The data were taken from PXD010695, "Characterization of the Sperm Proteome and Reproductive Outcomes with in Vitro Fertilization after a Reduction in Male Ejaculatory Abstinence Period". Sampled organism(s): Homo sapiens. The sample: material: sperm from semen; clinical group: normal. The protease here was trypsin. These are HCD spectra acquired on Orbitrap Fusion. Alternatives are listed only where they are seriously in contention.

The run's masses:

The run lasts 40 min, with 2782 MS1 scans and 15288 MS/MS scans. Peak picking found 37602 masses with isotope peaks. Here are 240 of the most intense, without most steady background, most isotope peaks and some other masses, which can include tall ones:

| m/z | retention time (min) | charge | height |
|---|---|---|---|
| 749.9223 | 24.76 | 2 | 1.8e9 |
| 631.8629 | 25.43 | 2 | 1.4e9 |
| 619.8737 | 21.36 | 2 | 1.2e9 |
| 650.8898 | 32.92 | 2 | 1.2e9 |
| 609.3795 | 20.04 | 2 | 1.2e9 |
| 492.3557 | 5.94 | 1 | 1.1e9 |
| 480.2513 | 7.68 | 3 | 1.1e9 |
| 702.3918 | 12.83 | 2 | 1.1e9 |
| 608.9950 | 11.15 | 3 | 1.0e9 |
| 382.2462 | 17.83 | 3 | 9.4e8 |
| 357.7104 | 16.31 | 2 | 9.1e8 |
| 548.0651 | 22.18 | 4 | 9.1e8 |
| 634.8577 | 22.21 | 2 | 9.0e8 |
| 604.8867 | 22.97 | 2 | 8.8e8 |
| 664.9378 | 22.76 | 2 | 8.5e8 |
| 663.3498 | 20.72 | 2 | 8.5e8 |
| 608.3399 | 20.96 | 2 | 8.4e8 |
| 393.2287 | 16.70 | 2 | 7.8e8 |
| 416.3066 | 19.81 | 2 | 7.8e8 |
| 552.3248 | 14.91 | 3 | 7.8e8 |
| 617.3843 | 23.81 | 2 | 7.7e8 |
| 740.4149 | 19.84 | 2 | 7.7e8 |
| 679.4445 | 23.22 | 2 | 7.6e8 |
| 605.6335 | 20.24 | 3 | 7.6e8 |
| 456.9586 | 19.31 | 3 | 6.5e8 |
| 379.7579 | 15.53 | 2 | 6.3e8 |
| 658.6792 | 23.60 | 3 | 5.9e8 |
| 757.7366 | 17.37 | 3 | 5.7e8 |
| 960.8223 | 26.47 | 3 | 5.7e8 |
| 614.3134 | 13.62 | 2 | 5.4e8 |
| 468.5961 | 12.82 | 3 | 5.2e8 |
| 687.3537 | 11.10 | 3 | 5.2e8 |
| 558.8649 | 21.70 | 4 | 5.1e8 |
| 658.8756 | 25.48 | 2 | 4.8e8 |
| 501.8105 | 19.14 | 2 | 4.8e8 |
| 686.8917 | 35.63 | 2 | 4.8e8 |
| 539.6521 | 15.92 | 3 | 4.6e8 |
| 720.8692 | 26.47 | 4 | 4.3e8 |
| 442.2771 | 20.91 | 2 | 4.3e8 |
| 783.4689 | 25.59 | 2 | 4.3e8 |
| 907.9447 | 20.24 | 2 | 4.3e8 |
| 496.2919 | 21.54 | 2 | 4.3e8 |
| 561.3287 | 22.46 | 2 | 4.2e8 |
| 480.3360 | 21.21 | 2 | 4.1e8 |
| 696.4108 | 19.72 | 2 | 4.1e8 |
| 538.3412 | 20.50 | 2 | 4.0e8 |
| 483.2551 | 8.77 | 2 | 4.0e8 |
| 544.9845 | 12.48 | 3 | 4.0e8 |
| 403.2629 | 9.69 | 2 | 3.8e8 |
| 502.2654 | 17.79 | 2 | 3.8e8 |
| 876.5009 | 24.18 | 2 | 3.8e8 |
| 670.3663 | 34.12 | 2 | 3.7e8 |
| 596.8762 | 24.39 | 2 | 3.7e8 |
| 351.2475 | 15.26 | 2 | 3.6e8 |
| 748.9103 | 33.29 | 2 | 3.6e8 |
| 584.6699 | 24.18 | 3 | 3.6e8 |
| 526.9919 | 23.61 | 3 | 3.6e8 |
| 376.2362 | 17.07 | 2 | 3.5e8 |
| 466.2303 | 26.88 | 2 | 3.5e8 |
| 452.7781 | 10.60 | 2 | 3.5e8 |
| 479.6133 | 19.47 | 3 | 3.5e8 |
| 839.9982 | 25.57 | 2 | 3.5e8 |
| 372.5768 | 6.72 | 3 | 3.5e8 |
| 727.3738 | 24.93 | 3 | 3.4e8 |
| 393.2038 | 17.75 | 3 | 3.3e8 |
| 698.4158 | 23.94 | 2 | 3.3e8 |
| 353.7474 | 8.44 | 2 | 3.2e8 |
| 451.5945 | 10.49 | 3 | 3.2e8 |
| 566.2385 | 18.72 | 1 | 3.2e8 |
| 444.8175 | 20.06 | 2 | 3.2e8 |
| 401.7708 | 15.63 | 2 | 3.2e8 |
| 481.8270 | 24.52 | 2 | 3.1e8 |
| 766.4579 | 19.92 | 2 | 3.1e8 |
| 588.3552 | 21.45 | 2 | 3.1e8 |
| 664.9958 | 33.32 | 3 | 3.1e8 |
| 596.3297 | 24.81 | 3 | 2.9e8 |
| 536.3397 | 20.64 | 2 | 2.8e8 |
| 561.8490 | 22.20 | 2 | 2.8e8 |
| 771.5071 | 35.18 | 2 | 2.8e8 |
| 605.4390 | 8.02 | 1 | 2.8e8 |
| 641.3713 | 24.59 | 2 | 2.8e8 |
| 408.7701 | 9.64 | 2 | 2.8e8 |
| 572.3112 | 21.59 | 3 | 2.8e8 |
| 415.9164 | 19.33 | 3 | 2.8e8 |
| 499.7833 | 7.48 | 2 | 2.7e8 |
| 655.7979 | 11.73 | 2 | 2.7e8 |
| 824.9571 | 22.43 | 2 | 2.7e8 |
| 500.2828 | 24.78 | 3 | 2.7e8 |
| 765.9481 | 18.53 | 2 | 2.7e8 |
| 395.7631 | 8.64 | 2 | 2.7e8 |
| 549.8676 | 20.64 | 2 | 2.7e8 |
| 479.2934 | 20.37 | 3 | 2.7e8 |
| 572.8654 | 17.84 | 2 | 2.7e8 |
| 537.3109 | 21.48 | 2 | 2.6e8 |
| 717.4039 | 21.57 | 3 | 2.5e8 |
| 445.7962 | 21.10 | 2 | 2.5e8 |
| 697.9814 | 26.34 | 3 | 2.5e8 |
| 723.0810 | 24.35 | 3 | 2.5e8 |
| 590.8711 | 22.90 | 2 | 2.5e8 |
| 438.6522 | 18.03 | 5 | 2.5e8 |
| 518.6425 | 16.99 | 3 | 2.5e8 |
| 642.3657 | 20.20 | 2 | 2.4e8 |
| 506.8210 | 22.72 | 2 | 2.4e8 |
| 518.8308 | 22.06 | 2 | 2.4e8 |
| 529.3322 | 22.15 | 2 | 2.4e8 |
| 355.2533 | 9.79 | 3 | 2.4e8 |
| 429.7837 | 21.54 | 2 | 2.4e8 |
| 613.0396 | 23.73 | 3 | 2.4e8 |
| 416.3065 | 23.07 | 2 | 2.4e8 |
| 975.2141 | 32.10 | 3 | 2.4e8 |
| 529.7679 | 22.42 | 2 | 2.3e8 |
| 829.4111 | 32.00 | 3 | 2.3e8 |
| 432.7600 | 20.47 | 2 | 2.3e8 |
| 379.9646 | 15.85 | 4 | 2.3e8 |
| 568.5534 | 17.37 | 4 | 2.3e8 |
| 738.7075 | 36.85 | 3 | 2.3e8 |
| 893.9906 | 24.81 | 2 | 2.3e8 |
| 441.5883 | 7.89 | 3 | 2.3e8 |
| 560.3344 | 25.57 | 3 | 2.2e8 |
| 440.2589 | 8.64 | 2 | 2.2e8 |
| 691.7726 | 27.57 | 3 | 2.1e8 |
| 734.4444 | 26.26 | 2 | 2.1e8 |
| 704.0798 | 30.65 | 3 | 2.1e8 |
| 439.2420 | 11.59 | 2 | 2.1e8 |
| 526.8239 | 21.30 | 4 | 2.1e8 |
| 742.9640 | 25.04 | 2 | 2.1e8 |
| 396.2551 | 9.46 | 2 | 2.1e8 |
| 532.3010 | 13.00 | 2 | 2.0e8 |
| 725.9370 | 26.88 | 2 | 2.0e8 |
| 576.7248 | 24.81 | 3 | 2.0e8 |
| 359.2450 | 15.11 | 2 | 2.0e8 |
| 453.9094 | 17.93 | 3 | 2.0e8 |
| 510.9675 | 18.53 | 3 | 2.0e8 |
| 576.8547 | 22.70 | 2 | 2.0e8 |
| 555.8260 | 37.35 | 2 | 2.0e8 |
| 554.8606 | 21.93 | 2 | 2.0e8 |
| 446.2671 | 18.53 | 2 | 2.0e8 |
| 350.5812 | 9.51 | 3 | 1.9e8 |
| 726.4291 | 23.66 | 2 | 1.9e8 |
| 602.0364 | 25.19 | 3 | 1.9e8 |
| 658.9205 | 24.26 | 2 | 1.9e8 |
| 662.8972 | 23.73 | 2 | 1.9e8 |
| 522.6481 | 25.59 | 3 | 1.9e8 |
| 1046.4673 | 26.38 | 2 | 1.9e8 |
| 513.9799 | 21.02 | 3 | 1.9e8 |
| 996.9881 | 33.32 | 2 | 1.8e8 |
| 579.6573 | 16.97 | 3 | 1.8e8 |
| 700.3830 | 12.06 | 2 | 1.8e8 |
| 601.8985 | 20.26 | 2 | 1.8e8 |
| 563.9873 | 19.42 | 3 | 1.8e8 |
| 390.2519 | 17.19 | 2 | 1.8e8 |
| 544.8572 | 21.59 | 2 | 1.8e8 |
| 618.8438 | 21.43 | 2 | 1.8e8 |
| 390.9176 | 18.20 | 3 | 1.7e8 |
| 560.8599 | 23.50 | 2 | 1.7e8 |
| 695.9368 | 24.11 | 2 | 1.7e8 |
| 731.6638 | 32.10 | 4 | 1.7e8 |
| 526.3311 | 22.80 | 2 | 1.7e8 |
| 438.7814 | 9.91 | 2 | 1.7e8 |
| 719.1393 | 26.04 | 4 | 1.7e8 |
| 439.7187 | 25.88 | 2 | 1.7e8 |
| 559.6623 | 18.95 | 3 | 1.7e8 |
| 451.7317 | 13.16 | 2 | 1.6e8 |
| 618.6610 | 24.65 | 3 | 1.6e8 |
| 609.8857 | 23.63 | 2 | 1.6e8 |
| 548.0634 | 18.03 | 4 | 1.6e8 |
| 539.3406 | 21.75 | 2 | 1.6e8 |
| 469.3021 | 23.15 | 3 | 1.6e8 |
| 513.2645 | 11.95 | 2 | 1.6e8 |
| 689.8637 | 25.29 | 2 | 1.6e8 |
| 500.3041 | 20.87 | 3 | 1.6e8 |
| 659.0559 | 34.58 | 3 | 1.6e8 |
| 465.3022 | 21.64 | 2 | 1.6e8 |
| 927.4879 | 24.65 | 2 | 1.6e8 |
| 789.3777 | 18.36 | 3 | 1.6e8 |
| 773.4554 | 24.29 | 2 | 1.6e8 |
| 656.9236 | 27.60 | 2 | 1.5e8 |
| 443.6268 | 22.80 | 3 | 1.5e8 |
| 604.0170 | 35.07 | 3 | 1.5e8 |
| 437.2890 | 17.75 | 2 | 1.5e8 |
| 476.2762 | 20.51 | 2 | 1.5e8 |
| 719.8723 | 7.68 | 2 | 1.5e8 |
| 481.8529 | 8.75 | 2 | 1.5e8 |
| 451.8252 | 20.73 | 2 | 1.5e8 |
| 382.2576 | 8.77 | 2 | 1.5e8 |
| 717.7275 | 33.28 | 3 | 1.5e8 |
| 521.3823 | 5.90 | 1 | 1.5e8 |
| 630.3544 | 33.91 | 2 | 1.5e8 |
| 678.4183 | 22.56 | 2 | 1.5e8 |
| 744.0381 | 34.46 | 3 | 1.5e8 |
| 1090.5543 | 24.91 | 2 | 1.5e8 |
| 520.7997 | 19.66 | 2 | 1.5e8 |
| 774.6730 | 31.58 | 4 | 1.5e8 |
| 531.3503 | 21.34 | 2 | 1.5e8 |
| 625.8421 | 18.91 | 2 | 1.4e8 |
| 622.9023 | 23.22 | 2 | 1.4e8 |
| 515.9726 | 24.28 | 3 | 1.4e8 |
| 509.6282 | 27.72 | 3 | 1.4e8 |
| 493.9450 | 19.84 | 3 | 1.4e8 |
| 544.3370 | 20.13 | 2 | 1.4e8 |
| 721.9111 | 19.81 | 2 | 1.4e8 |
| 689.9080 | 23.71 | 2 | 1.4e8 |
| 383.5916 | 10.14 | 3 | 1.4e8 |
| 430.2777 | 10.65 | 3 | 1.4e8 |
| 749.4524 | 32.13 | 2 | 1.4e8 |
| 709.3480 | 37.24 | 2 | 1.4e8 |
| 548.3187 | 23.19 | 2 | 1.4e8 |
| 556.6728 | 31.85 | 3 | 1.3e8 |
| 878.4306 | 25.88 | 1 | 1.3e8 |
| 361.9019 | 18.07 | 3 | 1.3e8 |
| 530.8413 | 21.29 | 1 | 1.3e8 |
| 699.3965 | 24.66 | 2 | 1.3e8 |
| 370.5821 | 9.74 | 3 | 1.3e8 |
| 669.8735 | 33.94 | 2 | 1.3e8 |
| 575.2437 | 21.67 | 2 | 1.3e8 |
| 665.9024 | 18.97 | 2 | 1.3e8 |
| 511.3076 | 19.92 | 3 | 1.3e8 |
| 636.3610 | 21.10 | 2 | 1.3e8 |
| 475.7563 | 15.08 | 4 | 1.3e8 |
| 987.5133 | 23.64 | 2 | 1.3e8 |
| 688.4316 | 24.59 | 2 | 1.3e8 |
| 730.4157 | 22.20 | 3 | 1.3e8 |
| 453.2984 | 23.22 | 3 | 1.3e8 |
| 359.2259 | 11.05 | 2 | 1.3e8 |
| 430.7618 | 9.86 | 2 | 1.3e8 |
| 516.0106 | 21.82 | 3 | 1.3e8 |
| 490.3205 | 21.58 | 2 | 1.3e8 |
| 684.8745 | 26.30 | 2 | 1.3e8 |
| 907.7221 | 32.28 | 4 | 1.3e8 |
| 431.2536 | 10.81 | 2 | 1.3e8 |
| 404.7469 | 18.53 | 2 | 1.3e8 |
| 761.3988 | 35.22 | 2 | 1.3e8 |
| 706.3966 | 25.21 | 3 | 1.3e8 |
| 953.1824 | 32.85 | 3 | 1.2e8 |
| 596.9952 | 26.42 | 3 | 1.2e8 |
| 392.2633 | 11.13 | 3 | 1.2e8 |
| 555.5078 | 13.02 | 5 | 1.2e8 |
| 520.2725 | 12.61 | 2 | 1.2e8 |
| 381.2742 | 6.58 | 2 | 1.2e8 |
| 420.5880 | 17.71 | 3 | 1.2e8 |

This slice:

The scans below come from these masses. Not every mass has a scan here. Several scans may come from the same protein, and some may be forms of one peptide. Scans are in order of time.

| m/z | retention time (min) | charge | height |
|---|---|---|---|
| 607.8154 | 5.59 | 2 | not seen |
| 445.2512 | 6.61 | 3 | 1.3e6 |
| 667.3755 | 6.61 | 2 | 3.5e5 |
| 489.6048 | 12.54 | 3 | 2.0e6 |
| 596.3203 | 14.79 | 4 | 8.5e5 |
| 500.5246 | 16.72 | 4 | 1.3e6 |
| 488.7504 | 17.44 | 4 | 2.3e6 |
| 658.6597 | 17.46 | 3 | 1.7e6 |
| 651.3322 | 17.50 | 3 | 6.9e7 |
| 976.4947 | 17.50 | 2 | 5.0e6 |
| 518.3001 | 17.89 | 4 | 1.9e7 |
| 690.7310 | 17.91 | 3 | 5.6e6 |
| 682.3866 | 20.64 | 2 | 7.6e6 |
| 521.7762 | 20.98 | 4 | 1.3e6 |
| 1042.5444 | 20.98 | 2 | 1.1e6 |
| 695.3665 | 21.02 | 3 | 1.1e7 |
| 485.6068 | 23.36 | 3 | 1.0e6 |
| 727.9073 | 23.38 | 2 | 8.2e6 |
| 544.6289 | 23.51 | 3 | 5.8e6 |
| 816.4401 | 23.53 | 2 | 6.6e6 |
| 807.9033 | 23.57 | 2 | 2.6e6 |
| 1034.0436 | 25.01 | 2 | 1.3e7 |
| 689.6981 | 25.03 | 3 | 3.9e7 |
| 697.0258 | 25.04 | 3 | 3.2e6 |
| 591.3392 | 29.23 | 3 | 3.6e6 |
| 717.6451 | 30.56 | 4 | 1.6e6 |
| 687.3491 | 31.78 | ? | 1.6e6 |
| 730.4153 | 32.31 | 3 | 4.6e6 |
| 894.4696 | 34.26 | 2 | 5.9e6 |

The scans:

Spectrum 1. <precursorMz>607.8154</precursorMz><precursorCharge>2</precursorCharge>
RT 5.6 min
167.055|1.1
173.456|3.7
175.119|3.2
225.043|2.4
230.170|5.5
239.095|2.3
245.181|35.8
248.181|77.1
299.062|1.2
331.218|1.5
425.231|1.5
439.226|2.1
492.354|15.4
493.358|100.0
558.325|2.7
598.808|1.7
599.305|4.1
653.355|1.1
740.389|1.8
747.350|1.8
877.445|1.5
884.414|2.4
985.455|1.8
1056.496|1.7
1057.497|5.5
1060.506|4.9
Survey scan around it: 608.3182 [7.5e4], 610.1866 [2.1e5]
Identified fragments: intact tag 230.170; precursor-NH3++ 599.305; y_1+ 175.119; y_7+ 884.414; b_6++ 439.226; b_5+ 740.389; y_6+ 747.350; precursor-H2O++ 598.808; b_6+ 877.445; b_1+ 331.218; b_4+ 653.355
Plausible peptides:
  [TMT6plex]-THGQSHYR (prob. 0.90)
From: Protamine-2 (PRM2, P04554)

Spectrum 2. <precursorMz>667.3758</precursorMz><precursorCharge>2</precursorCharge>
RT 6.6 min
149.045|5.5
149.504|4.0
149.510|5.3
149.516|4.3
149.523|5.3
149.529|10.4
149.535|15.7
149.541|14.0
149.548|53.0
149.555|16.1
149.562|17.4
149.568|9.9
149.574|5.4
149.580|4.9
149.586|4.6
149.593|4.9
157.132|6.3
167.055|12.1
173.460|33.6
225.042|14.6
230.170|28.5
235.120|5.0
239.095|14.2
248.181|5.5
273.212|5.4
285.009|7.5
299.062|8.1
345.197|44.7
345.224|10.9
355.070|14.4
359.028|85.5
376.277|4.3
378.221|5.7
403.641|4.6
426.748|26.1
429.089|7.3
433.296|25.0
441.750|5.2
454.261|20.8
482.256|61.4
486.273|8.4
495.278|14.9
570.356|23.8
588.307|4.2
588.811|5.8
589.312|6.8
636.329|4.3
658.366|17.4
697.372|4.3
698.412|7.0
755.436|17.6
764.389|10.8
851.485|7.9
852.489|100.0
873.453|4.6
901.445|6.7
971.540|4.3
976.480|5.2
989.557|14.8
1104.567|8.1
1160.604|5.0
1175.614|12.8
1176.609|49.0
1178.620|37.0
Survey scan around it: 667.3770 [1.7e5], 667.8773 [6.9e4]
Identified fragments: y_6+ 852.489; b_2+ 482.256; b_1+ 345.197; intact tag 230.170; y_6++ 426.748; y_2+ 433.296; y_3+ 570.356; a_2+ 454.261; y_5+ 755.436; precursor-H2O++ 658.366; y_7++ 495.278; b_5+ 764.389; y_4+ 698.412; b_6+ 901.445; y_5++ 378.221; a_6+ 873.453; b_4+ 636.329; y_1+ 376.277
Plausible peptides:
  [TMT6plex]-DHPGQHGK[TMT6plex] (prob. 0.99)
From: Nuclear pore complex-interacting protein family member B15 (NPIPB15, A6NHN6) (or a close relative)

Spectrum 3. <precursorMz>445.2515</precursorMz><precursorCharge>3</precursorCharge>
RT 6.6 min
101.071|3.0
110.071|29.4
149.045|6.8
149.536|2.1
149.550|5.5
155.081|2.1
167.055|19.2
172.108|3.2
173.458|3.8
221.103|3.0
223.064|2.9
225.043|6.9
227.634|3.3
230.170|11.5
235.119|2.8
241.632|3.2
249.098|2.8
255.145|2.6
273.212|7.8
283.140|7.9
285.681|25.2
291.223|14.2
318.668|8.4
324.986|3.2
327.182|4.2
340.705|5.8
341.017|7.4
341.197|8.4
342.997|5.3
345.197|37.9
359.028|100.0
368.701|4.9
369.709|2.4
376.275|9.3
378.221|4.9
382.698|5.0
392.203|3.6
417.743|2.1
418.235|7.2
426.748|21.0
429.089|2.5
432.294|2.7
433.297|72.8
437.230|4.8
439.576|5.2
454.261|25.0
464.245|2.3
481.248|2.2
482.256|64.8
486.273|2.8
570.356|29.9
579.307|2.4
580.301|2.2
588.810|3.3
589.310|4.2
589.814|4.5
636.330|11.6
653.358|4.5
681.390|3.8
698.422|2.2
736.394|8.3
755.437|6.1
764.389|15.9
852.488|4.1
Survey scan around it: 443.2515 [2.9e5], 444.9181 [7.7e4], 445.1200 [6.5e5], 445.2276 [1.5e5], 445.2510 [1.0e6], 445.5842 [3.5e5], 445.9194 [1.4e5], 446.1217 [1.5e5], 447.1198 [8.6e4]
The same neutral mass as scan 2, at another charge and at about the same time. Shared peaks include that scan's b_5+, y_1+, y_2+, y_3+, y_5+, y_5++, y_6+ and y_6++.
Identified fragments: y_2+ 433.297; b_2+ 482.256; b_1+ 345.197; y_3+ 570.356; H immonium 110.071; y_3++ 285.681; a_2+ 454.261; y_6++ 426.748; b_5+ 764.389; b_4+ 636.330; intact tag 230.170; y_1+ 376.275; y_4-NH3++ 341.197; b_4++ 318.668; a_5+ 736.394; int(PGQ) 283.140; y_6-NH3++ 418.235; y_5+ 755.437; precursor-NH3+++ 439.576; b_5++ 382.698; y_5++ 378.221; y_6+ 852.488; y_4-NH3+ 681.390; b_2++ 241.632; Q immonium 101.071; int(HP) 235.119; b_3+ 579.307; y_5-NH3++ 369.709; b_2-H2O+ 464.245; int(PG) 155.081
Plausible peptides:
  [TMT6plex]-DHPGQHGK[TMT6plex] (prob. 0.99)
From: Nuclear pore complex-interacting protein family member B15 (NPIPB15, A6NHN6) (or a close relative)

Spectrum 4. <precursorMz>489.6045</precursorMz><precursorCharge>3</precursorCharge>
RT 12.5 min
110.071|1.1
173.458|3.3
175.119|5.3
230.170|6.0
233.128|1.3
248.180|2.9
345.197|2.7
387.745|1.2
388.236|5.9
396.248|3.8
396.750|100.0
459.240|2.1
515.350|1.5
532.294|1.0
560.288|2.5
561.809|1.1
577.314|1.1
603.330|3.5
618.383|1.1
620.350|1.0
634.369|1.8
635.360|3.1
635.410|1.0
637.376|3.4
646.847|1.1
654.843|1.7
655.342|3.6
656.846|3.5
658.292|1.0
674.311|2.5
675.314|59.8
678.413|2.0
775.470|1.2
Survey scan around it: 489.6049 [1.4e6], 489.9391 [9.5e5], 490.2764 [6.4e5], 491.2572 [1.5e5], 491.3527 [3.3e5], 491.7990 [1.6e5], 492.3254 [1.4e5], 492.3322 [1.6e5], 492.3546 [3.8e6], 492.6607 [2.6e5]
Identified fragments: y_4++ 396.750; b_4+ 675.314; intact tag 230.170; y_4-NH3++ 388.236; y_1+ 175.119; b_1+ 345.197; b_3+ 560.288; b_2+ 459.240; y_3-NH3+ 678.413; y_2-NH3+ 515.350; y_4-NH3+ 775.470; y_7++ 561.809; b_7++ 646.847; int(PYK[TMT6plex]) 618.383; b_4-NH3+ 658.292; a_3+ 532.294
Plausible peptides:
  [TMT6plex]-N[Deamidated]NTDPYK[TMT6plex]R (prob. 0.95)
From: Nuclear pore complex protein Nup93 (NUP93, Q8N1F7)

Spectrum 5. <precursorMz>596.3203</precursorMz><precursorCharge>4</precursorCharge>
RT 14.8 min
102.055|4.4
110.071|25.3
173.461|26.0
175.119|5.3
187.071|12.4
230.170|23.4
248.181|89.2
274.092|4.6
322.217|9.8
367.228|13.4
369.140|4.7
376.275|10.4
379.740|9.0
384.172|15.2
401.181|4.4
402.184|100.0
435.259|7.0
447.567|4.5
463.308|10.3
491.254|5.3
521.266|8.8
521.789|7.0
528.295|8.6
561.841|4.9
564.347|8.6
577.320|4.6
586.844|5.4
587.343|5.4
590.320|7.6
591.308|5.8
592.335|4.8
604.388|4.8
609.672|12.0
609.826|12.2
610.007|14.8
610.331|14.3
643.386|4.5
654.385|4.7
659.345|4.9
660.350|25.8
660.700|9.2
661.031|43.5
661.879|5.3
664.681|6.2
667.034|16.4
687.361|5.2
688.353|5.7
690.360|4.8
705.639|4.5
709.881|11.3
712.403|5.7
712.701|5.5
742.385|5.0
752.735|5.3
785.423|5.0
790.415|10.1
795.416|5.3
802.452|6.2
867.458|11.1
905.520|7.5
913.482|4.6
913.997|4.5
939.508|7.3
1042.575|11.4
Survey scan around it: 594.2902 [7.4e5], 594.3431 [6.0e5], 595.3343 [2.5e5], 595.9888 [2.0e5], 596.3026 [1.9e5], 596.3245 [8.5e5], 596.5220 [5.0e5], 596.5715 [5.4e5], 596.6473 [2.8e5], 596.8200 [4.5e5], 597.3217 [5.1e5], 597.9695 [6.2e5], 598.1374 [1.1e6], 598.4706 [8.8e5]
Identified fragments: none
Plausible peptides: no confident match

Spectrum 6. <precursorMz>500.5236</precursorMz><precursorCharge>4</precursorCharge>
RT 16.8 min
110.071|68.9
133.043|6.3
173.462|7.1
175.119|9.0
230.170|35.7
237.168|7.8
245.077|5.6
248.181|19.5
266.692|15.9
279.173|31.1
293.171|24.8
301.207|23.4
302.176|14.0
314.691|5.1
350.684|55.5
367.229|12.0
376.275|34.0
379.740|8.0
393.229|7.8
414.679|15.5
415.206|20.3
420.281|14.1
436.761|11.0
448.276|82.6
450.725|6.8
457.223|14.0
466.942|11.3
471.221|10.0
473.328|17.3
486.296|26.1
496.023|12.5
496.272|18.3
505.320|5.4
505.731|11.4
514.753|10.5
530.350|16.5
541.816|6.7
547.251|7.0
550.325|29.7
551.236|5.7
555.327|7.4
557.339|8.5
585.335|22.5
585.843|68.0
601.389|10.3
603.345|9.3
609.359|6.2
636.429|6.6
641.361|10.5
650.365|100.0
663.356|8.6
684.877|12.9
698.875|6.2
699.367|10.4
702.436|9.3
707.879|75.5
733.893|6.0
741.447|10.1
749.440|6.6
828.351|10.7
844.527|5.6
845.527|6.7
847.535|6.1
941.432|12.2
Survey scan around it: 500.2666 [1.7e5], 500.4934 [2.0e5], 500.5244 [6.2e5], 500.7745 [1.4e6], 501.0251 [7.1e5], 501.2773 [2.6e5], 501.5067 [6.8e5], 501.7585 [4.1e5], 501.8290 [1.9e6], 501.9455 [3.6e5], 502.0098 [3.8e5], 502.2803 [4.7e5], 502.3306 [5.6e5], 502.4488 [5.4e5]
Identified fragments: y_9++ 650.365; b_2+ 448.276; y_10++ 707.879; H immonium 110.071; y_8++ 585.843; b_4++ 350.684; intact tag 230.170; y_1+ 376.275; y_7++ 550.325; y_6++ 486.296; b_3++ 293.171; b_1+ 301.207; b_3+ 585.335; b_5++ 415.206; precursor-NH3++++ 496.272; y_2++ 266.692; a_2+ 420.281; precursor-H2O++++ 496.023; y_5++ 436.761; b_7++ 514.753; y_9-H2O++ 641.361; y_10-NH3++ 699.367; y_4-NH3+ 741.447; a_3+ 557.339; y_4++ 379.740; b_6++ 450.725; y_7-NH3++ 541.816; y_10-H2O++ 698.875; int(N[Deamidated]E) 245.077
Plausible peptides:
  [TMT6plex]-AFHN[Deamidated]EAQVNPERK[TMT6plex] (prob. 0.99)
From: T-complex protein 1 subunit alpha (TCP1, P17987)

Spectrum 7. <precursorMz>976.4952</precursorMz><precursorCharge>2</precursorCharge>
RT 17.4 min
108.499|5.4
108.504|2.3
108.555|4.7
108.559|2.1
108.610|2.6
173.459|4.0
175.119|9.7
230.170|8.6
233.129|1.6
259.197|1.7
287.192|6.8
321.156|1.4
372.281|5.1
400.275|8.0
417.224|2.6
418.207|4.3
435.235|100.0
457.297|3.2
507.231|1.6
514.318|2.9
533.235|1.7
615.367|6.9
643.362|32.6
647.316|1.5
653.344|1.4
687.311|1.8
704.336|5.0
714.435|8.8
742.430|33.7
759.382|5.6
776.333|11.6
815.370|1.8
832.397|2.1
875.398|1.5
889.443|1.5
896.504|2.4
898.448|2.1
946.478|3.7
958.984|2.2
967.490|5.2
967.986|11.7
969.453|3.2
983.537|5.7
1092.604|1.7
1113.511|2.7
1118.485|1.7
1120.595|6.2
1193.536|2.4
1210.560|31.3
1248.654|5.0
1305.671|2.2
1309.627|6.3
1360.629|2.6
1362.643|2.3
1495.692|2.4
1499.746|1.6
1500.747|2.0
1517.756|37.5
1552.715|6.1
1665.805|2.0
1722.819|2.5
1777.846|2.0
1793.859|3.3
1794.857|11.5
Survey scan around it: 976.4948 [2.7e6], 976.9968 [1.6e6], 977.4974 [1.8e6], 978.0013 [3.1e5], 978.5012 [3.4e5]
Identified fragments: y_3+ 435.235; b_14+ 1517.756; b_6+ 742.430; b_5+ 643.362; y_11+ 1210.560; precursor-NH3++ 967.986; y_1+ 175.119; a_6+ 714.435; intact tag 230.170; b_2+ 400.275; a_5+ 615.367; b_1+ 287.192; y_12+ 1309.627; b_10+ 1120.595; y_15+ 1552.715; b_9+ 983.537; b_14++ 759.382; precursor-H2O++ 967.490; a_2+ 372.281; y_6+ 704.336; b_11+ 1248.654; y_3-NH3+ 418.207; b_3+ 457.297; y_8+ 969.453; b_4+ 514.318; y_10+ 1113.511; y_3-H2O+ 417.224; b_8+ 896.504; y_11-NH3+ 1193.536; y_14+ 1495.692; b_12+ 1305.671; y_7+ 832.397; b_14-H2O+ M+1 1500.747; y_16+ 1665.805; y_7-NH3+ 815.370; y_6-NH3+ 687.311; y_4-NH3+ 533.235; a_10+ 1092.604; a_1+ 259.197; int(PGSHQ) 507.231; b_14-H2O+ 1499.746; y_5+ 647.316; b_16++ 889.443; y_2-NH3+ 321.156; b_12++ 653.344
Plausible peptides:
  [TMT6plex]-GLGGEVPGSHQGPDPYR (prob. 0.99)
From: Transmembrane protein 205 (TMEM205, Q6UW68)

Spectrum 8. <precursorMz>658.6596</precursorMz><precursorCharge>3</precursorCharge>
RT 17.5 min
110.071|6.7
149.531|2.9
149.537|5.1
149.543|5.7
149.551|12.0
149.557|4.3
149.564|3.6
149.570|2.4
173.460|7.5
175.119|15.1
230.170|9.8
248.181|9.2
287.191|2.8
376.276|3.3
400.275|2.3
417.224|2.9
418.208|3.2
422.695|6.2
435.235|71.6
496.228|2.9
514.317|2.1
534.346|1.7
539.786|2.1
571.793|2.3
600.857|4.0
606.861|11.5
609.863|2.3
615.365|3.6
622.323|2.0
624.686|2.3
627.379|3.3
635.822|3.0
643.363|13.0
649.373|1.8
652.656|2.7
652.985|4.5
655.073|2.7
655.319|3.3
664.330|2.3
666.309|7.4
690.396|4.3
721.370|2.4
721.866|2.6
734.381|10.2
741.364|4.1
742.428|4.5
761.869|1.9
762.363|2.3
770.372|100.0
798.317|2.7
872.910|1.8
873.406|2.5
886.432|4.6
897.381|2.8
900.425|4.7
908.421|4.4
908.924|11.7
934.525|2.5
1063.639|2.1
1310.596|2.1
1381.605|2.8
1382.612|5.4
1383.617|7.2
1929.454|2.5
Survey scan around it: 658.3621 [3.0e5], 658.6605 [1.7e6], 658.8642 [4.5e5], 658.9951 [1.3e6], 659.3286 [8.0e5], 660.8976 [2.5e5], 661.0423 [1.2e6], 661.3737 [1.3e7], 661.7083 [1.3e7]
Identified fragments: none
Plausible peptides: no reliable match

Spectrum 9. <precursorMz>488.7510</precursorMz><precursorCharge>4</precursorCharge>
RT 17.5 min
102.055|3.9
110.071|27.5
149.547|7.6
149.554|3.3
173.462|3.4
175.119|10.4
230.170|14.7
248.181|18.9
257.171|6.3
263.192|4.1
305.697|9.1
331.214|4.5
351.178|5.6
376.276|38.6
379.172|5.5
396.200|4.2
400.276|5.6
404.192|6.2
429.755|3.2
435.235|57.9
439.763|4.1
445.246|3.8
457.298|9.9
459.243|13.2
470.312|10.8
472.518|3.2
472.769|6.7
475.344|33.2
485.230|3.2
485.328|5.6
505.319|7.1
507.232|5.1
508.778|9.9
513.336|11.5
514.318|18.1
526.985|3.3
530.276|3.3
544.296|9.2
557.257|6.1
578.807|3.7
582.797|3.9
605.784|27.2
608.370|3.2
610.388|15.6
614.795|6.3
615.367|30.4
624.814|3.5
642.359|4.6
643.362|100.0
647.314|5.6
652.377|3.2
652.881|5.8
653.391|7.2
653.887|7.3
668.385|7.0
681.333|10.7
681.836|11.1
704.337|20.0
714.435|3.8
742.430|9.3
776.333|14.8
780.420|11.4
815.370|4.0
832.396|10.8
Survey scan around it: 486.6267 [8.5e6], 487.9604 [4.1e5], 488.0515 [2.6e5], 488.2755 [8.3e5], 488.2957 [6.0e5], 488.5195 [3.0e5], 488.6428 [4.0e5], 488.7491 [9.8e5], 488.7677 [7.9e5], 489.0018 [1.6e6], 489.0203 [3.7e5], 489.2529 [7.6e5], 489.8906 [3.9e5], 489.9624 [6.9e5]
The same neutral mass as scan 7, at another charge and at about the same time. The peaks in common include scan 7's b_4+, b_5+, b_6+, y_1+, y_3+, y_5+, y_6+ and y_7+.
Identified fragments: b_5+ 643.362; y_3+ 435.235; a_5+ 615.367; H immonium 110.071; y_11++ 605.784; y_6+ 704.337; b_4+ 514.318; intact tag 230.170; y_7+ 832.396; y_1+ 175.119; b_3+ 457.298; b_6+ 742.430; y_11+++ 404.192; y_10++ 557.257; y_5+ 647.314; b_2+ 400.276; int(PGSH) 379.172; int(PGSHQ) 507.232; y_7-NH3+ 815.370; E immonium 102.055; a_6+ 714.435; y_8++ 485.230
Plausible peptides:
  [TMT6plex]-GLGGEVPGSHQGPDPYR (prob. 0.99)
From: Transmembrane protein 205 (TMEM205, Q6UW68)

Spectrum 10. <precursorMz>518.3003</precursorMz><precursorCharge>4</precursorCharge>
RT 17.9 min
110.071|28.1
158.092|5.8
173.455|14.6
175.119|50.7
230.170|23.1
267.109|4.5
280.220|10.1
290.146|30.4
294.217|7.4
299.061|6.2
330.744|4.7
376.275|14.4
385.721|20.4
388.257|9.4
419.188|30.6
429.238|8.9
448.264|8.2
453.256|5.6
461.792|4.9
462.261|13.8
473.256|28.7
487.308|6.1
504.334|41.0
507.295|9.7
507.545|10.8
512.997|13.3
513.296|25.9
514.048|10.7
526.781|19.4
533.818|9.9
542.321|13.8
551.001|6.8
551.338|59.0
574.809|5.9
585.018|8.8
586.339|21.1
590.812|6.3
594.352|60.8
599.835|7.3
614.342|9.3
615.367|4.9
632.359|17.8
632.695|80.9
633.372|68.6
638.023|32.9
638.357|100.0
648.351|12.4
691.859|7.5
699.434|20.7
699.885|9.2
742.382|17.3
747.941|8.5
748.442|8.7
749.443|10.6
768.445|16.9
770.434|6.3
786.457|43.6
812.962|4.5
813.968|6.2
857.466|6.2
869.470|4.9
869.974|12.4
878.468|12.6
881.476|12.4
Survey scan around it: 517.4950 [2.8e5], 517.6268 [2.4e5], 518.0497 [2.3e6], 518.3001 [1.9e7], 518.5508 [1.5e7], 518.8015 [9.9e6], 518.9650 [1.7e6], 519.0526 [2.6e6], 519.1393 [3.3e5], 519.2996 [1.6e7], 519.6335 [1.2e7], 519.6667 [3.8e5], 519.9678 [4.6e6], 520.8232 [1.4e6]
Identified fragments: b_11+++ 632.695; b_10+++ 594.352; b_9+++ 551.338; y_1+ 175.119; y_3+ 419.188; y_2+ 290.146; intact tag 230.170; y_11++ 742.382; b_8+++ 512.997; precursor-NH3++++ 514.048; b_6++ 533.818; b_3++ 388.257; y_10++ 691.859; b_1++ 294.217; y_8++ 574.809; y_1-NH3+ 158.092; b_4++ 461.792
Plausible peptides:
  [TMT6plex]-K[TMT6plex]TSFGSLK[TMT6plex]DEDR (prob. 0.99)
From: NADH dehydrogenase [ubiquinone] flavoprotein 1, mitochondrial (NDUFV1, P49821)

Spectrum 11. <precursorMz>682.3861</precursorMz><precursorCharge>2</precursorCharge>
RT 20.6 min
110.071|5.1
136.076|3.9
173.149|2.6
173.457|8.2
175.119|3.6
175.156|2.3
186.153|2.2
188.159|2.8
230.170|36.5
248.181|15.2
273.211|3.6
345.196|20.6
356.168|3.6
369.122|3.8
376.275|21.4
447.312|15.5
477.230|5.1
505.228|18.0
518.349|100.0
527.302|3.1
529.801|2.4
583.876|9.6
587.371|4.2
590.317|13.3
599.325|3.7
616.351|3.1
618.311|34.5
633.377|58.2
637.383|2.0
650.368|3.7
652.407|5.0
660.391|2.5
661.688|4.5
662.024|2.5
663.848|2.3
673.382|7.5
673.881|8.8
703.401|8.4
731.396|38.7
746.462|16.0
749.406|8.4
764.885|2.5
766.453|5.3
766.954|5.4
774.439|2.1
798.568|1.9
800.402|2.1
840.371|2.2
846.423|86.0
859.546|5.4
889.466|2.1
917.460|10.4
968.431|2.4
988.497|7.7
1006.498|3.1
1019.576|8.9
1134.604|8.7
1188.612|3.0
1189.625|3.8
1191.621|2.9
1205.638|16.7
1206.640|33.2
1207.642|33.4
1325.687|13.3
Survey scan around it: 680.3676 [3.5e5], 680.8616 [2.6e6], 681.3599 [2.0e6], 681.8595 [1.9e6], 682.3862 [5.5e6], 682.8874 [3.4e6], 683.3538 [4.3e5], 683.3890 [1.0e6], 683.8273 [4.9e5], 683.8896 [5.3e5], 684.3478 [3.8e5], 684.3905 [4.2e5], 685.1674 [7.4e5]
Identified fragments: y_3+ 518.349; b_5+ 846.423; y_4+ 633.377; b_4+ 731.396; intact tag 230.170; b_3+ 618.311; y_1+ 376.275; b_1+ 345.196; b_2+ 505.228; y_5+ 746.462; y_2+ 447.312; a_3+ 590.317; b_6+ 917.460; y_7+ 1019.576; precursor-H2O++ M+1 673.881; a_4+ 703.401; b_7+ 988.497; precursor-H2O++ 673.382; y_6+ 859.546; a_2+ 477.230; y_4-NH3+ 616.351; a_6+ 889.466
Plausible peptides:
  [TMT6plex]-DC[Carbamidomethyl]LIN[Deamidated]AAK[TMT6plex] (prob. 0.99)
From: T-complex protein 1 subunit alpha (TCP1, P17987)

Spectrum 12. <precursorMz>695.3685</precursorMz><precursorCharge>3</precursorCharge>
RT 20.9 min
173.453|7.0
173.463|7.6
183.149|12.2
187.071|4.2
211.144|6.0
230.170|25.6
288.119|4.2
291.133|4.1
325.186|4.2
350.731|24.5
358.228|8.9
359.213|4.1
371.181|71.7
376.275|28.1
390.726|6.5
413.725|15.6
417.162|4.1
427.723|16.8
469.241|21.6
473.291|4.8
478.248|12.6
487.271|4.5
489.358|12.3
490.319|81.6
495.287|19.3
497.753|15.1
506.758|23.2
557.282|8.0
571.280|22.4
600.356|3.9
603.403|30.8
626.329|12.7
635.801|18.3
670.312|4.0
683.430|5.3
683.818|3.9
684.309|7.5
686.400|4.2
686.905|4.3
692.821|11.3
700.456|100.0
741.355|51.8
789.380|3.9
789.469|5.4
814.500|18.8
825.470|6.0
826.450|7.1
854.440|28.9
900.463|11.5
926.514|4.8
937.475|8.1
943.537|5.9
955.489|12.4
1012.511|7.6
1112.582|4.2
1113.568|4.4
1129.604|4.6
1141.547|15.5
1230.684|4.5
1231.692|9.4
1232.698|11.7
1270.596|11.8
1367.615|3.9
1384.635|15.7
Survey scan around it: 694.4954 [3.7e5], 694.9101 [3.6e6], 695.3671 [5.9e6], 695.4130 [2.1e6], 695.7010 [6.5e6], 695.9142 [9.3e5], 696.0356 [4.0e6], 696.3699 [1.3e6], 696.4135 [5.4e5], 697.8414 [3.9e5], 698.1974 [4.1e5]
Identified fragments: y_4+ 700.456; y_2+ 490.319; b_4++ 371.181; b_4+ 741.355; y_3+ 603.403; b_5+ 854.440; y_1+ 376.275; intact tag 230.170; y_4++ 350.731; b_7++ 506.758; b_8++ 571.280; b_6-H2O++ 469.241; b_2+ 495.287; y_5+ 814.500; b_9++ 635.801; b_5++ 427.723; b_10+ 1384.635; b_8+ 1141.547; b_7-H2O++ 497.753; b_3+ 626.329; b_6++ 478.248; b_6+ 955.489; int(PL-CO) 183.149; b_9+ 1270.596; b_10++ 692.821; b_1+ 358.228; b_6-H2O+ 937.475; b_7+ 1012.511; b_10-NH3++ 684.309; a_5+ 826.450; int(PL) 211.144; y_6+ 943.537; y_4-NH3+ 683.430; y_6-NH3+ 926.514; y_2-NH3+ 473.291; y_8+ 1129.604; int(NPL) 325.186; int(TGE) 288.119; int(GE) 187.071; y_8-NH3+ 1112.582; int(TGEE) 417.162; b_10-H2O++ 683.818; b_10-NH3+ 1367.615; b_12-NH3++ 789.380
Plausible peptides:
  [TMT6plex]-QHMDITGEENPLNK[TMT6plex] (prob. 0.99)
From: Aminopeptidase B (RNPEP, Q9H4A4)

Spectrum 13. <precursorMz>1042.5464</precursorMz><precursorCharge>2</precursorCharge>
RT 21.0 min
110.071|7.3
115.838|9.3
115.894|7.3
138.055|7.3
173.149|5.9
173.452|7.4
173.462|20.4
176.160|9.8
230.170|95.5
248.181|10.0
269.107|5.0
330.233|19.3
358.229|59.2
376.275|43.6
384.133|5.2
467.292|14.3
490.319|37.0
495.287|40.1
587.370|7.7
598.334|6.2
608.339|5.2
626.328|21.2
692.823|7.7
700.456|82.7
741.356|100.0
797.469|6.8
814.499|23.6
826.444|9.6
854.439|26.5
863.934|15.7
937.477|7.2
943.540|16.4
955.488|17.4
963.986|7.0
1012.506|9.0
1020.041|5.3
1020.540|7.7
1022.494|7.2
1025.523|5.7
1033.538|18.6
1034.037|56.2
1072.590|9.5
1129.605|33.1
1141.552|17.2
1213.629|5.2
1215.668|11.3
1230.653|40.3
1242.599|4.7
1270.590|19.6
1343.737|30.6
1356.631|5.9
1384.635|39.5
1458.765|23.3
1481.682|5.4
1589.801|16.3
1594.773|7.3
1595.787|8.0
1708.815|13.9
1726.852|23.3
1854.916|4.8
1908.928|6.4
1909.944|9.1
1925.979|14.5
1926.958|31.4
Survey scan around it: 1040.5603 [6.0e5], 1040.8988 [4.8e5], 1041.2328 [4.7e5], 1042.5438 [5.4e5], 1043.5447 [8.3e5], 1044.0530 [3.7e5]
The same neutral mass as scan 12, at another charge and at about the same time. Recurring here: that scan's b_10+, b_10++, y_1+, y_2+, y_4+, y_5+, y_6+ and y_8+.
Identified fragments: b_4+ 741.356; intact tag 230.170; y_4+ 700.456; b_1+ 358.229; precursor-NH3++ 1034.037; y_1+ 376.275; y_9+ 1230.653; b_2+ 495.287; b_10+ 1384.635; y_2+ 490.319; y_8+ 1129.605; y_10+ 1343.737; b_5+ 854.439; y_5+ 814.499; y_13+ 1726.852; y_11+ 1458.765; b_3+ 626.328; b_9+ 1270.590; a_1+ 330.233; precursor-H2O++ 1033.538; b_6+ 955.488; b_8+ 1141.552; y_6+ 943.540; y_12+ 1589.801; y_13++ 863.934; a_2+ 467.292; b_13+ 1708.815; a_5+ 826.444; y_7+ 1072.590; b_7+ 1012.506; b_12+ M+1 1595.787; b_10++ 692.823; b_12+ 1594.773; H immonium 110.071; b_6-H2O+ 937.477; y_5-NH3+ 797.469; a_3+ 598.334; b_11+ 1481.682; y_9-NH3+ 1213.629; int(HMD) 384.133; int(HM) 269.107; a_9+ 1242.599
Plausible peptides:
  [TMT6plex]-QHMDITGEENPLNK[TMT6plex] (prob. 0.99)
From: Aminopeptidase B (RNPEP, Q9H4A4)

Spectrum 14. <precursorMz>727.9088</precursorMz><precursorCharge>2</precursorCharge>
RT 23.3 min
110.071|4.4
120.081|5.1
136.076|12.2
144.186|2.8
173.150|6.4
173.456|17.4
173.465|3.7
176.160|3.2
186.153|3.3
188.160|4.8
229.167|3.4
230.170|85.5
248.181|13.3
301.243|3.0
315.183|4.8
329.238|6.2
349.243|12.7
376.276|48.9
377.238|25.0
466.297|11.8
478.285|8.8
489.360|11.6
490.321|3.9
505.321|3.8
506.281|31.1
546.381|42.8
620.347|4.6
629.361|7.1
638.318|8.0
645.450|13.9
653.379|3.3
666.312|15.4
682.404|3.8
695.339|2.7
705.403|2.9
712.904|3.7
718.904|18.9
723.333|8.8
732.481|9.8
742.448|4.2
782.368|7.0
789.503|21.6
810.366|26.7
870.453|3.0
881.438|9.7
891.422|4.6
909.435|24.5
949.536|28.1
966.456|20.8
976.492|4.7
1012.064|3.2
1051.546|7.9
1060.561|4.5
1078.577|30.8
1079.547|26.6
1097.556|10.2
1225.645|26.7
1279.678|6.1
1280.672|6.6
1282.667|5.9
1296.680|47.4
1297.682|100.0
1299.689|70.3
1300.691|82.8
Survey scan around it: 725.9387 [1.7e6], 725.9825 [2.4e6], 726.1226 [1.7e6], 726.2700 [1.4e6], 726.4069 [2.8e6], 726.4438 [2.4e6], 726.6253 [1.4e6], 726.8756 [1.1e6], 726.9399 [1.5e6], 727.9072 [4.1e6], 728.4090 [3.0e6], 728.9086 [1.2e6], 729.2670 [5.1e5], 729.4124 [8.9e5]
Identified fragments: intact tag 230.170; y_1+ 376.276; y_3+ 546.381; b_2+ 506.281; y_8+ 1078.577; y_7+ 949.536; b_5+ 810.366; b_8+ 1079.547; b_1+ 377.238; b_6+ 909.435; y_6+ 789.503; b_7+ 966.456; precursor-H2O++ 718.904; b_3+ 666.312; y_4+ 645.450; a_1+ 349.243; y_2+ 489.360; y_5+ 732.481; a_6+ 881.438; a_2+ 478.285; b_4+ 723.333; a_3+ 638.318; a_8+ 1051.546; a_5+ 782.368; F immonium 120.081; b_6-H2O+ 891.422; y_8-H2O+ 1060.561; a_4+ 695.339
Plausible peptides:
  [TMT6plex]-FEC[Carbamidomethyl]GSVGLK[TMT6plex] (prob. 0.99)
From: Peptide-N(4)-(N-acetyl-beta-glucosaminyl)asparagine amidase (NGLY1, Q96IV0)

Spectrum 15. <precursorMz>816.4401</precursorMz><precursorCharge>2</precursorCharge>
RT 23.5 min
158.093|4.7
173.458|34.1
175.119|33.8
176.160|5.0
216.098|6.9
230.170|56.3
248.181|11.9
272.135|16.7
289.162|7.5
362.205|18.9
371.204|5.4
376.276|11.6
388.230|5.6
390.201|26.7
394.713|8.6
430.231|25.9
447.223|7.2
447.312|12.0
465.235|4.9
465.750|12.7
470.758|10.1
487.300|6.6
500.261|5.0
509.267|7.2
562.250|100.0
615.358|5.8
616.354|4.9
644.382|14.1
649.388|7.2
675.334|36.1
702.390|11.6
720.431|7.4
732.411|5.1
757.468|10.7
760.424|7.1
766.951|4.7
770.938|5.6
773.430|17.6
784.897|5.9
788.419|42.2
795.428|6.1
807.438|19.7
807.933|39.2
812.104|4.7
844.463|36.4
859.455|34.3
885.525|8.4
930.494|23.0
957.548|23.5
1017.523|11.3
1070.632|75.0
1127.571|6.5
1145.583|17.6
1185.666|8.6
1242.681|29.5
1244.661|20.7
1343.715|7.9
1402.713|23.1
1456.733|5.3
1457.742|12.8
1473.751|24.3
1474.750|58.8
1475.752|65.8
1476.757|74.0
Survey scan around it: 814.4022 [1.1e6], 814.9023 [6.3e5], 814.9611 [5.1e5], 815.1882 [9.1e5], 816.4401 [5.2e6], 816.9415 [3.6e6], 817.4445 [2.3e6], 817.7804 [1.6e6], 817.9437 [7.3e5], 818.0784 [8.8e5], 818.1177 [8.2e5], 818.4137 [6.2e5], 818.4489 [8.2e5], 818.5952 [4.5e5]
Identified fragments: b_3+ 562.250; y_10+ 1070.632; intact tag 230.170; b_5+ 788.419; precursor-NH3++ 807.933; y_8+ 844.463; b_4+ 675.334; b_6+ 859.455; y_1+ 175.119; y_12+ 1242.681; b_1+ 390.201; y_9+ 957.548; b_7+ 930.494; b_10+ 1244.661; precursor-H2O++ 807.438; a_1+ 362.205; y_7+ 773.430; b_9+ 1145.583; y_2-NH3+ 272.135; y_6+ 702.390; b_8+ 1017.523; y_11+ 1185.666; b_11+ 1343.715; y_2+ 289.162; b_2+ 447.223; a_5+ 760.424; int(SQ) 216.098; y_4+ 487.300; b_9-H2O+ 1127.571; y_5+ 615.358; y_3+ 388.230; y_3-NH3+ 371.204; y_1-NH3+ 158.093
Plausible peptides:
  [TMT6plex]-C[Carbamidomethyl]GDLLAASQVVNR (prob. 0.99)
From: Nuclear pore complex protein Nup93 (NUP93, Q8N1F7)

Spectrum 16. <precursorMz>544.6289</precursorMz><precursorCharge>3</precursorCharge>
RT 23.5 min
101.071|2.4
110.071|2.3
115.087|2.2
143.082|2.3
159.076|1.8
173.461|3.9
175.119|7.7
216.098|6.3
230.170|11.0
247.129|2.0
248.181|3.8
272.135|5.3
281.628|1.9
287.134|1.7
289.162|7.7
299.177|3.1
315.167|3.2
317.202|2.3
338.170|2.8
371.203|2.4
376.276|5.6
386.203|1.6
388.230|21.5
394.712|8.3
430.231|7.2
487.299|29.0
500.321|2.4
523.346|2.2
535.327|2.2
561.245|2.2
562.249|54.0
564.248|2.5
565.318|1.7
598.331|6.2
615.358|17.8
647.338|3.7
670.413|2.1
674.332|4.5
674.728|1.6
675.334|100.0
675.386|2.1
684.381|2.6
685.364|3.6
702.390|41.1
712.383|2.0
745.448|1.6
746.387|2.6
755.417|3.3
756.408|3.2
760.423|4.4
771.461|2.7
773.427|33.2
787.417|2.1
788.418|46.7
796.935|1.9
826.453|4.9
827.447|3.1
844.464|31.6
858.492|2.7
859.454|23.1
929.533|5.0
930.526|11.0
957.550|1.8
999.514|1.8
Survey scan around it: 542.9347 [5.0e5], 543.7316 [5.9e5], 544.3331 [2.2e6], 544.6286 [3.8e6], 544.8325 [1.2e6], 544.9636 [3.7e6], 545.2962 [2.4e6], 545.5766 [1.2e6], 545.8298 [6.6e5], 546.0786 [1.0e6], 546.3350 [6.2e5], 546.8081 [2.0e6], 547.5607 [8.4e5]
The same neutral mass as scan 15, at another charge and at about the same time. The peaks in common include that scan's y_2+, y_3+, y_4+, y_5+, y_6+, y_7+, y_8+ and y_9+.
Identified fragments: b_4+ 675.334; b_3+ 562.249; b_5+ 788.418; y_6+ 702.390; y_7+ 773.427; y_8+ 844.464; y_4+ 487.299; b_6+ 859.454; y_3+ 388.230; y_5+ 615.358; intact tag 230.170; y_2+ 289.162; y_1+ 175.119; int(SQ) 216.098; y_5-NH3+ 598.331; y_2-NH3+ 272.135; y_8-H2O+ 826.453; a_5+ 760.423; a_4+ 647.338; y_6-NH3+ 685.364; y_7-H2O+ 755.417; y_7-NH3+ 756.408; int(SQV) 315.167; y_6-H2O+ 684.381; y_3-NH3+ 371.203; Q immonium 101.071; int(AA) 143.082; int(AA-CO) 115.087; y_9+ 957.550; b_8-H2O+ 999.514; int(AS) 159.076; int(ASQ) 287.134; int(ASQV) 386.203
Plausible peptides:
  [TMT6plex]-C[Carbamidomethyl]GDLLAASQVVNR (prob. 0.99)
From: Nuclear pore complex protein Nup93 (NUP93, Q8N1F7)

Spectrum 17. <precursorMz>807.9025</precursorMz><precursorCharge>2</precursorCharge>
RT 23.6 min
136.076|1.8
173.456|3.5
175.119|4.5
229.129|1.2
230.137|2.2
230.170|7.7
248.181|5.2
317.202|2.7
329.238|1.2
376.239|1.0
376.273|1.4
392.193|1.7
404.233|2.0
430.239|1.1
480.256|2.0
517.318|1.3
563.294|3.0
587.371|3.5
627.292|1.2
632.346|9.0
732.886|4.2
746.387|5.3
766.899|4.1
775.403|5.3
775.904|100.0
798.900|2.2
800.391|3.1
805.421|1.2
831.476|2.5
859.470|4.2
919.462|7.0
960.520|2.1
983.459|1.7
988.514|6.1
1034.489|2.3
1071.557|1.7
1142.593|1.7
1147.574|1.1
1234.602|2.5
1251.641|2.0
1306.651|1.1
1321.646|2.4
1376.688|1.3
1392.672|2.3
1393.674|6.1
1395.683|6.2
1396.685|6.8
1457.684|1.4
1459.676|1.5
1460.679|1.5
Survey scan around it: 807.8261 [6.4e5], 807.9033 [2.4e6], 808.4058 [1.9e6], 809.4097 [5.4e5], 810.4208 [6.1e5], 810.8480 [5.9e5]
Identified fragments: precursor-CH4SO++ 775.904; b_4+ 632.346; intact tag 230.170; y_8-CH4SO+ 919.462; b_7+ 988.514; b_5+ 746.387; y_1+ 175.119; b_6+ 859.470; y_5-CH4SO+ 563.294; b_1+ 317.202; a_6+ 831.476; y_11-CH4SO+ 1234.602; y_9-CH4SO+ 1034.489; precursor-H2O++ 798.900; a_7+ 960.520; b_2+ 404.233; y_4+ 480.256; Y immonium 136.076; y_3-NH3+ 392.193; y_8+ 983.459; b_9-CH4SO+ 1142.593; b_8-CH4SO+ 1071.557; b_3+ 517.318; b_11-CH4SO+ 1376.688; y_5+ 627.292; y_7-CH4SO+ 805.421; y_2-NH3+ 229.129; y_10-CH4SO+ 1147.574; a_2+ 376.239
Plausible peptides:
  [TMT6plex]-SSLDNIEM[Oxidation]AYAR (prob. 0.99)
From: Nuclear pore complex protein Nup93 (NUP93, Q8N1F7)

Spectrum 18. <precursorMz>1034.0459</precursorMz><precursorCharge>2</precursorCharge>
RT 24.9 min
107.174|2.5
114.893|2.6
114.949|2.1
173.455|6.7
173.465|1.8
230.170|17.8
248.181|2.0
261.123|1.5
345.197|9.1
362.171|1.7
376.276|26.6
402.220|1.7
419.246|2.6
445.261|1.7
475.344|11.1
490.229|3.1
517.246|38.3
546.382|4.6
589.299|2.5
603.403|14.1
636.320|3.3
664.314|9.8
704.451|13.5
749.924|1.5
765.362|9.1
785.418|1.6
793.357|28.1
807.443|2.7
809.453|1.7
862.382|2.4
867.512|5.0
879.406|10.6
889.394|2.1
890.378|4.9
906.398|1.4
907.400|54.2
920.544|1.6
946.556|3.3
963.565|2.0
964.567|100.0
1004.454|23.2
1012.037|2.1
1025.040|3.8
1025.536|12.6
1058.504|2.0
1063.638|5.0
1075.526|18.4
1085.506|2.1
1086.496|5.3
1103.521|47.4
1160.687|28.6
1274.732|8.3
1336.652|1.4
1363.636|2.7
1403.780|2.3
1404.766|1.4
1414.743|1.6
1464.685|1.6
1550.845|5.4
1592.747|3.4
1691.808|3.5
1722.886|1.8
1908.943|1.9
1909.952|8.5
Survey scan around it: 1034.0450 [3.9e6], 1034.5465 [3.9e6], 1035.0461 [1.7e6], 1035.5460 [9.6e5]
Identified fragments: y_7+ 964.567; b_6+ 907.400; b_8+ 1103.521; b_3+ 517.246; y_9+ 1160.687; b_5+ 793.357; y_1+ 376.276; b_7+ 1004.454; a_8+ 1075.526; intact tag 230.170; y_4+ 603.403; y_5+ 704.451; precursor-NH3++ 1025.536; y_2+ 475.344; a_6+ 879.406; b_4+ 664.314; a_5+ 765.362; b_1+ 345.197; y_10+ 1274.732; y_12+ 1550.845; b_8-NH3+ 1086.496; y_8+ 1063.638; y_6+ 867.512; b_6-NH3+ 890.378; y_3+ 546.382; precursor-H2O++ 1025.040; b_14+ 1691.808; b_13+ 1592.747; a_4+ 636.320; y_7-H2O+ 946.556; int(PYTGA) 490.229; b_10+ 1363.636; int(PYTGAV) 589.299; y_11+ 1403.780; b_6-H2O+ 889.394; b_8-H2O+ 1085.506; y_14+ 1722.886; int(PYT) 362.171; b_2+ 402.220; b_11+ 1464.685; int(PY) 261.123
Plausible peptides:
  [TMT6plex]-DGDFENPVPYTGAVK[TMT6plex] (prob. 0.99)
From: Endoplasmic reticulum resident protein 29 (ERP29, P30040)

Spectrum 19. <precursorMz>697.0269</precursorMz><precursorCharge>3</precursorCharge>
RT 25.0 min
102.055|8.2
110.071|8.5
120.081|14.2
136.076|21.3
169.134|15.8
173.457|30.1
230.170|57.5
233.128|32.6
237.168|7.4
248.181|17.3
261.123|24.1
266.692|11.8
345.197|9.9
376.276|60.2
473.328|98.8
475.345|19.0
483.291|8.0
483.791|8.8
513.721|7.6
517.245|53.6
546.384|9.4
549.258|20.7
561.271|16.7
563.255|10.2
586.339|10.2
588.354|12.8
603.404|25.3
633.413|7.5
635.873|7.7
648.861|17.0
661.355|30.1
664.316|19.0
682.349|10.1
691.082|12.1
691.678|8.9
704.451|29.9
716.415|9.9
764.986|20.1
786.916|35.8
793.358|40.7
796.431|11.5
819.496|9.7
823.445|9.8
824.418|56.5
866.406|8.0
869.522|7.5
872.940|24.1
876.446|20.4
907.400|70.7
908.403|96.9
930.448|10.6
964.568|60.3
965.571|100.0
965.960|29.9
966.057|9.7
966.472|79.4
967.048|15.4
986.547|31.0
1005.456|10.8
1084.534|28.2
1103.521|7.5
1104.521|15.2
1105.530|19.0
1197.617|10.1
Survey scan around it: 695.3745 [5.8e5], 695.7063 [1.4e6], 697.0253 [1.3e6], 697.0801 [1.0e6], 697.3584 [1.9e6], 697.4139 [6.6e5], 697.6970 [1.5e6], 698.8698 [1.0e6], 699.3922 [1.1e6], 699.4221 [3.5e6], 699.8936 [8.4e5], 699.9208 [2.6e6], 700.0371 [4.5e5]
Identified fragments: none
Plausible peptides: no reliable match

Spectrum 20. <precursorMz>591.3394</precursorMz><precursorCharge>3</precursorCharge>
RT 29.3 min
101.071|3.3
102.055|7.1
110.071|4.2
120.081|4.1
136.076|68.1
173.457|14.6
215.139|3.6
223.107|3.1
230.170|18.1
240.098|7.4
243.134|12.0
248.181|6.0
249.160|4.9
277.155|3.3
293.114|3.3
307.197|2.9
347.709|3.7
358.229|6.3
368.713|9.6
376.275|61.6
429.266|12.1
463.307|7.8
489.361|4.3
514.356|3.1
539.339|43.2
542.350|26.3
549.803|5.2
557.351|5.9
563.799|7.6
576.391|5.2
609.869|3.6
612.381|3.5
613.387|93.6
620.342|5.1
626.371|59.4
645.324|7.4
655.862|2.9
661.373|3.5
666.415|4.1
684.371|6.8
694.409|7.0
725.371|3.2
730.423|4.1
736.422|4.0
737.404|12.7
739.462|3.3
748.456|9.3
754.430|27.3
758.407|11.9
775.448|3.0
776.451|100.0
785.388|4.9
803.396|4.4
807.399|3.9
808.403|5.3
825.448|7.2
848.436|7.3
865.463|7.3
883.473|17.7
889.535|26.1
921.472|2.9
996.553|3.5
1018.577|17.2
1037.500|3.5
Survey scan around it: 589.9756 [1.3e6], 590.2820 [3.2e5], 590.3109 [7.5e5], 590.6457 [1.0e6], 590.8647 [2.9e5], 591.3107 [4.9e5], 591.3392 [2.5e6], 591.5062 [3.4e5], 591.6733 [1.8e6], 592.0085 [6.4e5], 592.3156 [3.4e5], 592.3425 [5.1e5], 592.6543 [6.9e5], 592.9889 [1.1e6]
Identified fragments: b_5+ 776.451; b_4+ 613.387; Y immonium 136.076; y_1+ 376.275; y_3+ 626.371; y_2+ 539.339; y_4+ 754.430; b_3+ 542.350; b_6+ 889.535; intact tag 230.170; y_5+ 883.473; b_7+ 1018.577; y_4-NH3+ 737.404; b_2+ 429.266; int(LE) 243.134; y_4-H2O++ 368.713; a_5+ 748.456; y_5-H2O+ 865.463; E immonium 102.055; b_1+ 358.229; int(YL-CO) 249.160; y_4-H2O+ 736.422; int(LE-CO) 215.139; y_6+ 996.553; int(YL) 277.155; Q immonium 101.071; a_3+ 514.356
Plausible peptides:
  [TMT6plex]-QALAYLEQSYK[TMT6plex] (prob. 0.99)
From: Nuclear pore complex protein Nup93 (NUP93, Q8N1F7)

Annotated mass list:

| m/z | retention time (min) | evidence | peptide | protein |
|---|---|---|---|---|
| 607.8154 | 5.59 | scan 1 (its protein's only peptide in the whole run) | [TMT6plex]-THGQSHYR | PRM2 (rests on one peptide) |
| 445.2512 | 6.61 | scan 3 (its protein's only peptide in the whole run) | [TMT6plex]-DHPGQHGK[TMT6plex] | NPIPB15 (or a close relative) (rests on one peptide) |
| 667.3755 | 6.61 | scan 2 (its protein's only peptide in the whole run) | [TMT6plex]-DHPGQHGK[TMT6plex] | NPIPB15 (or a close relative) (rests on one peptide) |
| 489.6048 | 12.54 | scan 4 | [TMT6plex]-N[Deamidated]NTDPYK[TMT6plex]R | NUP93 |
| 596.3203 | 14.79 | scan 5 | unknown | - |
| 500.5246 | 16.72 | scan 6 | [TMT6plex]-AFHN[Deamidated]EAQVNPERK[TMT6plex] | TCP1 |
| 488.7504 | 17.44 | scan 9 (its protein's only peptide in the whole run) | [TMT6plex]-GLGGEVPGSHQGPDPYR | TMEM205 (rests on one peptide) |
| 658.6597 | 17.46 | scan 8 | unknown | - |
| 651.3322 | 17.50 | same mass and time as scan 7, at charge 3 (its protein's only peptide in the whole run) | [TMT6plex]-GLGGEVPGSHQGPDPYR | TMEM205 (rests on one peptide) |
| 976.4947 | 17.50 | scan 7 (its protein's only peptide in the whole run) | [TMT6plex]-GLGGEVPGSHQGPDPYR | TMEM205 (rests on one peptide) |
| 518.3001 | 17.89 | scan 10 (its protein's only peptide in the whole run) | [TMT6plex]-K[TMT6plex]TSFGSLK[TMT6plex]DEDR | NDUFV1 (rests on one peptide) |
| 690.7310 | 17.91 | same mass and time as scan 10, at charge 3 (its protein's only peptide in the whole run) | [TMT6plex]-K[TMT6plex]TSFGSLK[TMT6plex]DEDR | NDUFV1 (rests on one peptide) |
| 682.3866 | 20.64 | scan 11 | [TMT6plex]-DC[Carbamidomethyl]LIN[Deamidated]AAK[TMT6plex] | TCP1 |
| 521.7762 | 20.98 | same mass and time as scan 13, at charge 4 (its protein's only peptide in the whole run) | [TMT6plex]-QHMDITGEENPLNK[TMT6plex] | RNPEP (rests on one peptide) |
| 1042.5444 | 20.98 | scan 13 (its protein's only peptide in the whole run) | [TMT6plex]-QHMDITGEENPLNK[TMT6plex] | RNPEP (rests on one peptide) |
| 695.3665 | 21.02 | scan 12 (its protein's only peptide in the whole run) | [TMT6plex]-QHMDITGEENPLNK[TMT6plex] | RNPEP (rests on one peptide) |
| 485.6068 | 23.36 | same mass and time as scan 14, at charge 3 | [TMT6plex]-FEC[Carbamidomethyl]GSVGLK[TMT6plex] | NGLY1 |
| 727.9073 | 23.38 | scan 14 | [TMT6plex]-FEC[Carbamidomethyl]GSVGLK[TMT6plex] | NGLY1 |
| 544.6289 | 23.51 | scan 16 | [TMT6plex]-C[Carbamidomethyl]GDLLAASQVVNR | NUP93 |
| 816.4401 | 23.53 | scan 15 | [TMT6plex]-C[Carbamidomethyl]GDLLAASQVVNR | NUP93 |
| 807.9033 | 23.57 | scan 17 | [TMT6plex]-SSLDNIEM[Oxidation]AYAR | NUP93 |
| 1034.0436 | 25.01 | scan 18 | [TMT6plex]-DGDFENPVPYTGAVK[TMT6plex] | ERP29 |
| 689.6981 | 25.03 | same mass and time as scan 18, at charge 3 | [TMT6plex]-DGDFENPVPYTGAVK[TMT6plex] | ERP29 |
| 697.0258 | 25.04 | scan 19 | unknown | - |
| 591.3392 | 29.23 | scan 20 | [TMT6plex]-QALAYLEQSYK[TMT6plex] | NUP93 |
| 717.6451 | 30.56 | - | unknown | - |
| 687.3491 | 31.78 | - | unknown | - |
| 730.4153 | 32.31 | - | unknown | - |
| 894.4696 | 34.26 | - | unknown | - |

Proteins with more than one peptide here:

- Scans 4, 15, 16, 17 and 20: 4 peptides of Nuclear pore complex protein Nup93 (NUP93, Q8N1F7). These scans cover residues 176-187, 257-267, 328-340 and 381-388 of its 819 residues.
- Scans 6 and 11: 2 peptides of T-complex protein 1 subunit alpha (TCP1, P17987). These scans cover residues 146-153 and 469-481 of its 556 residues.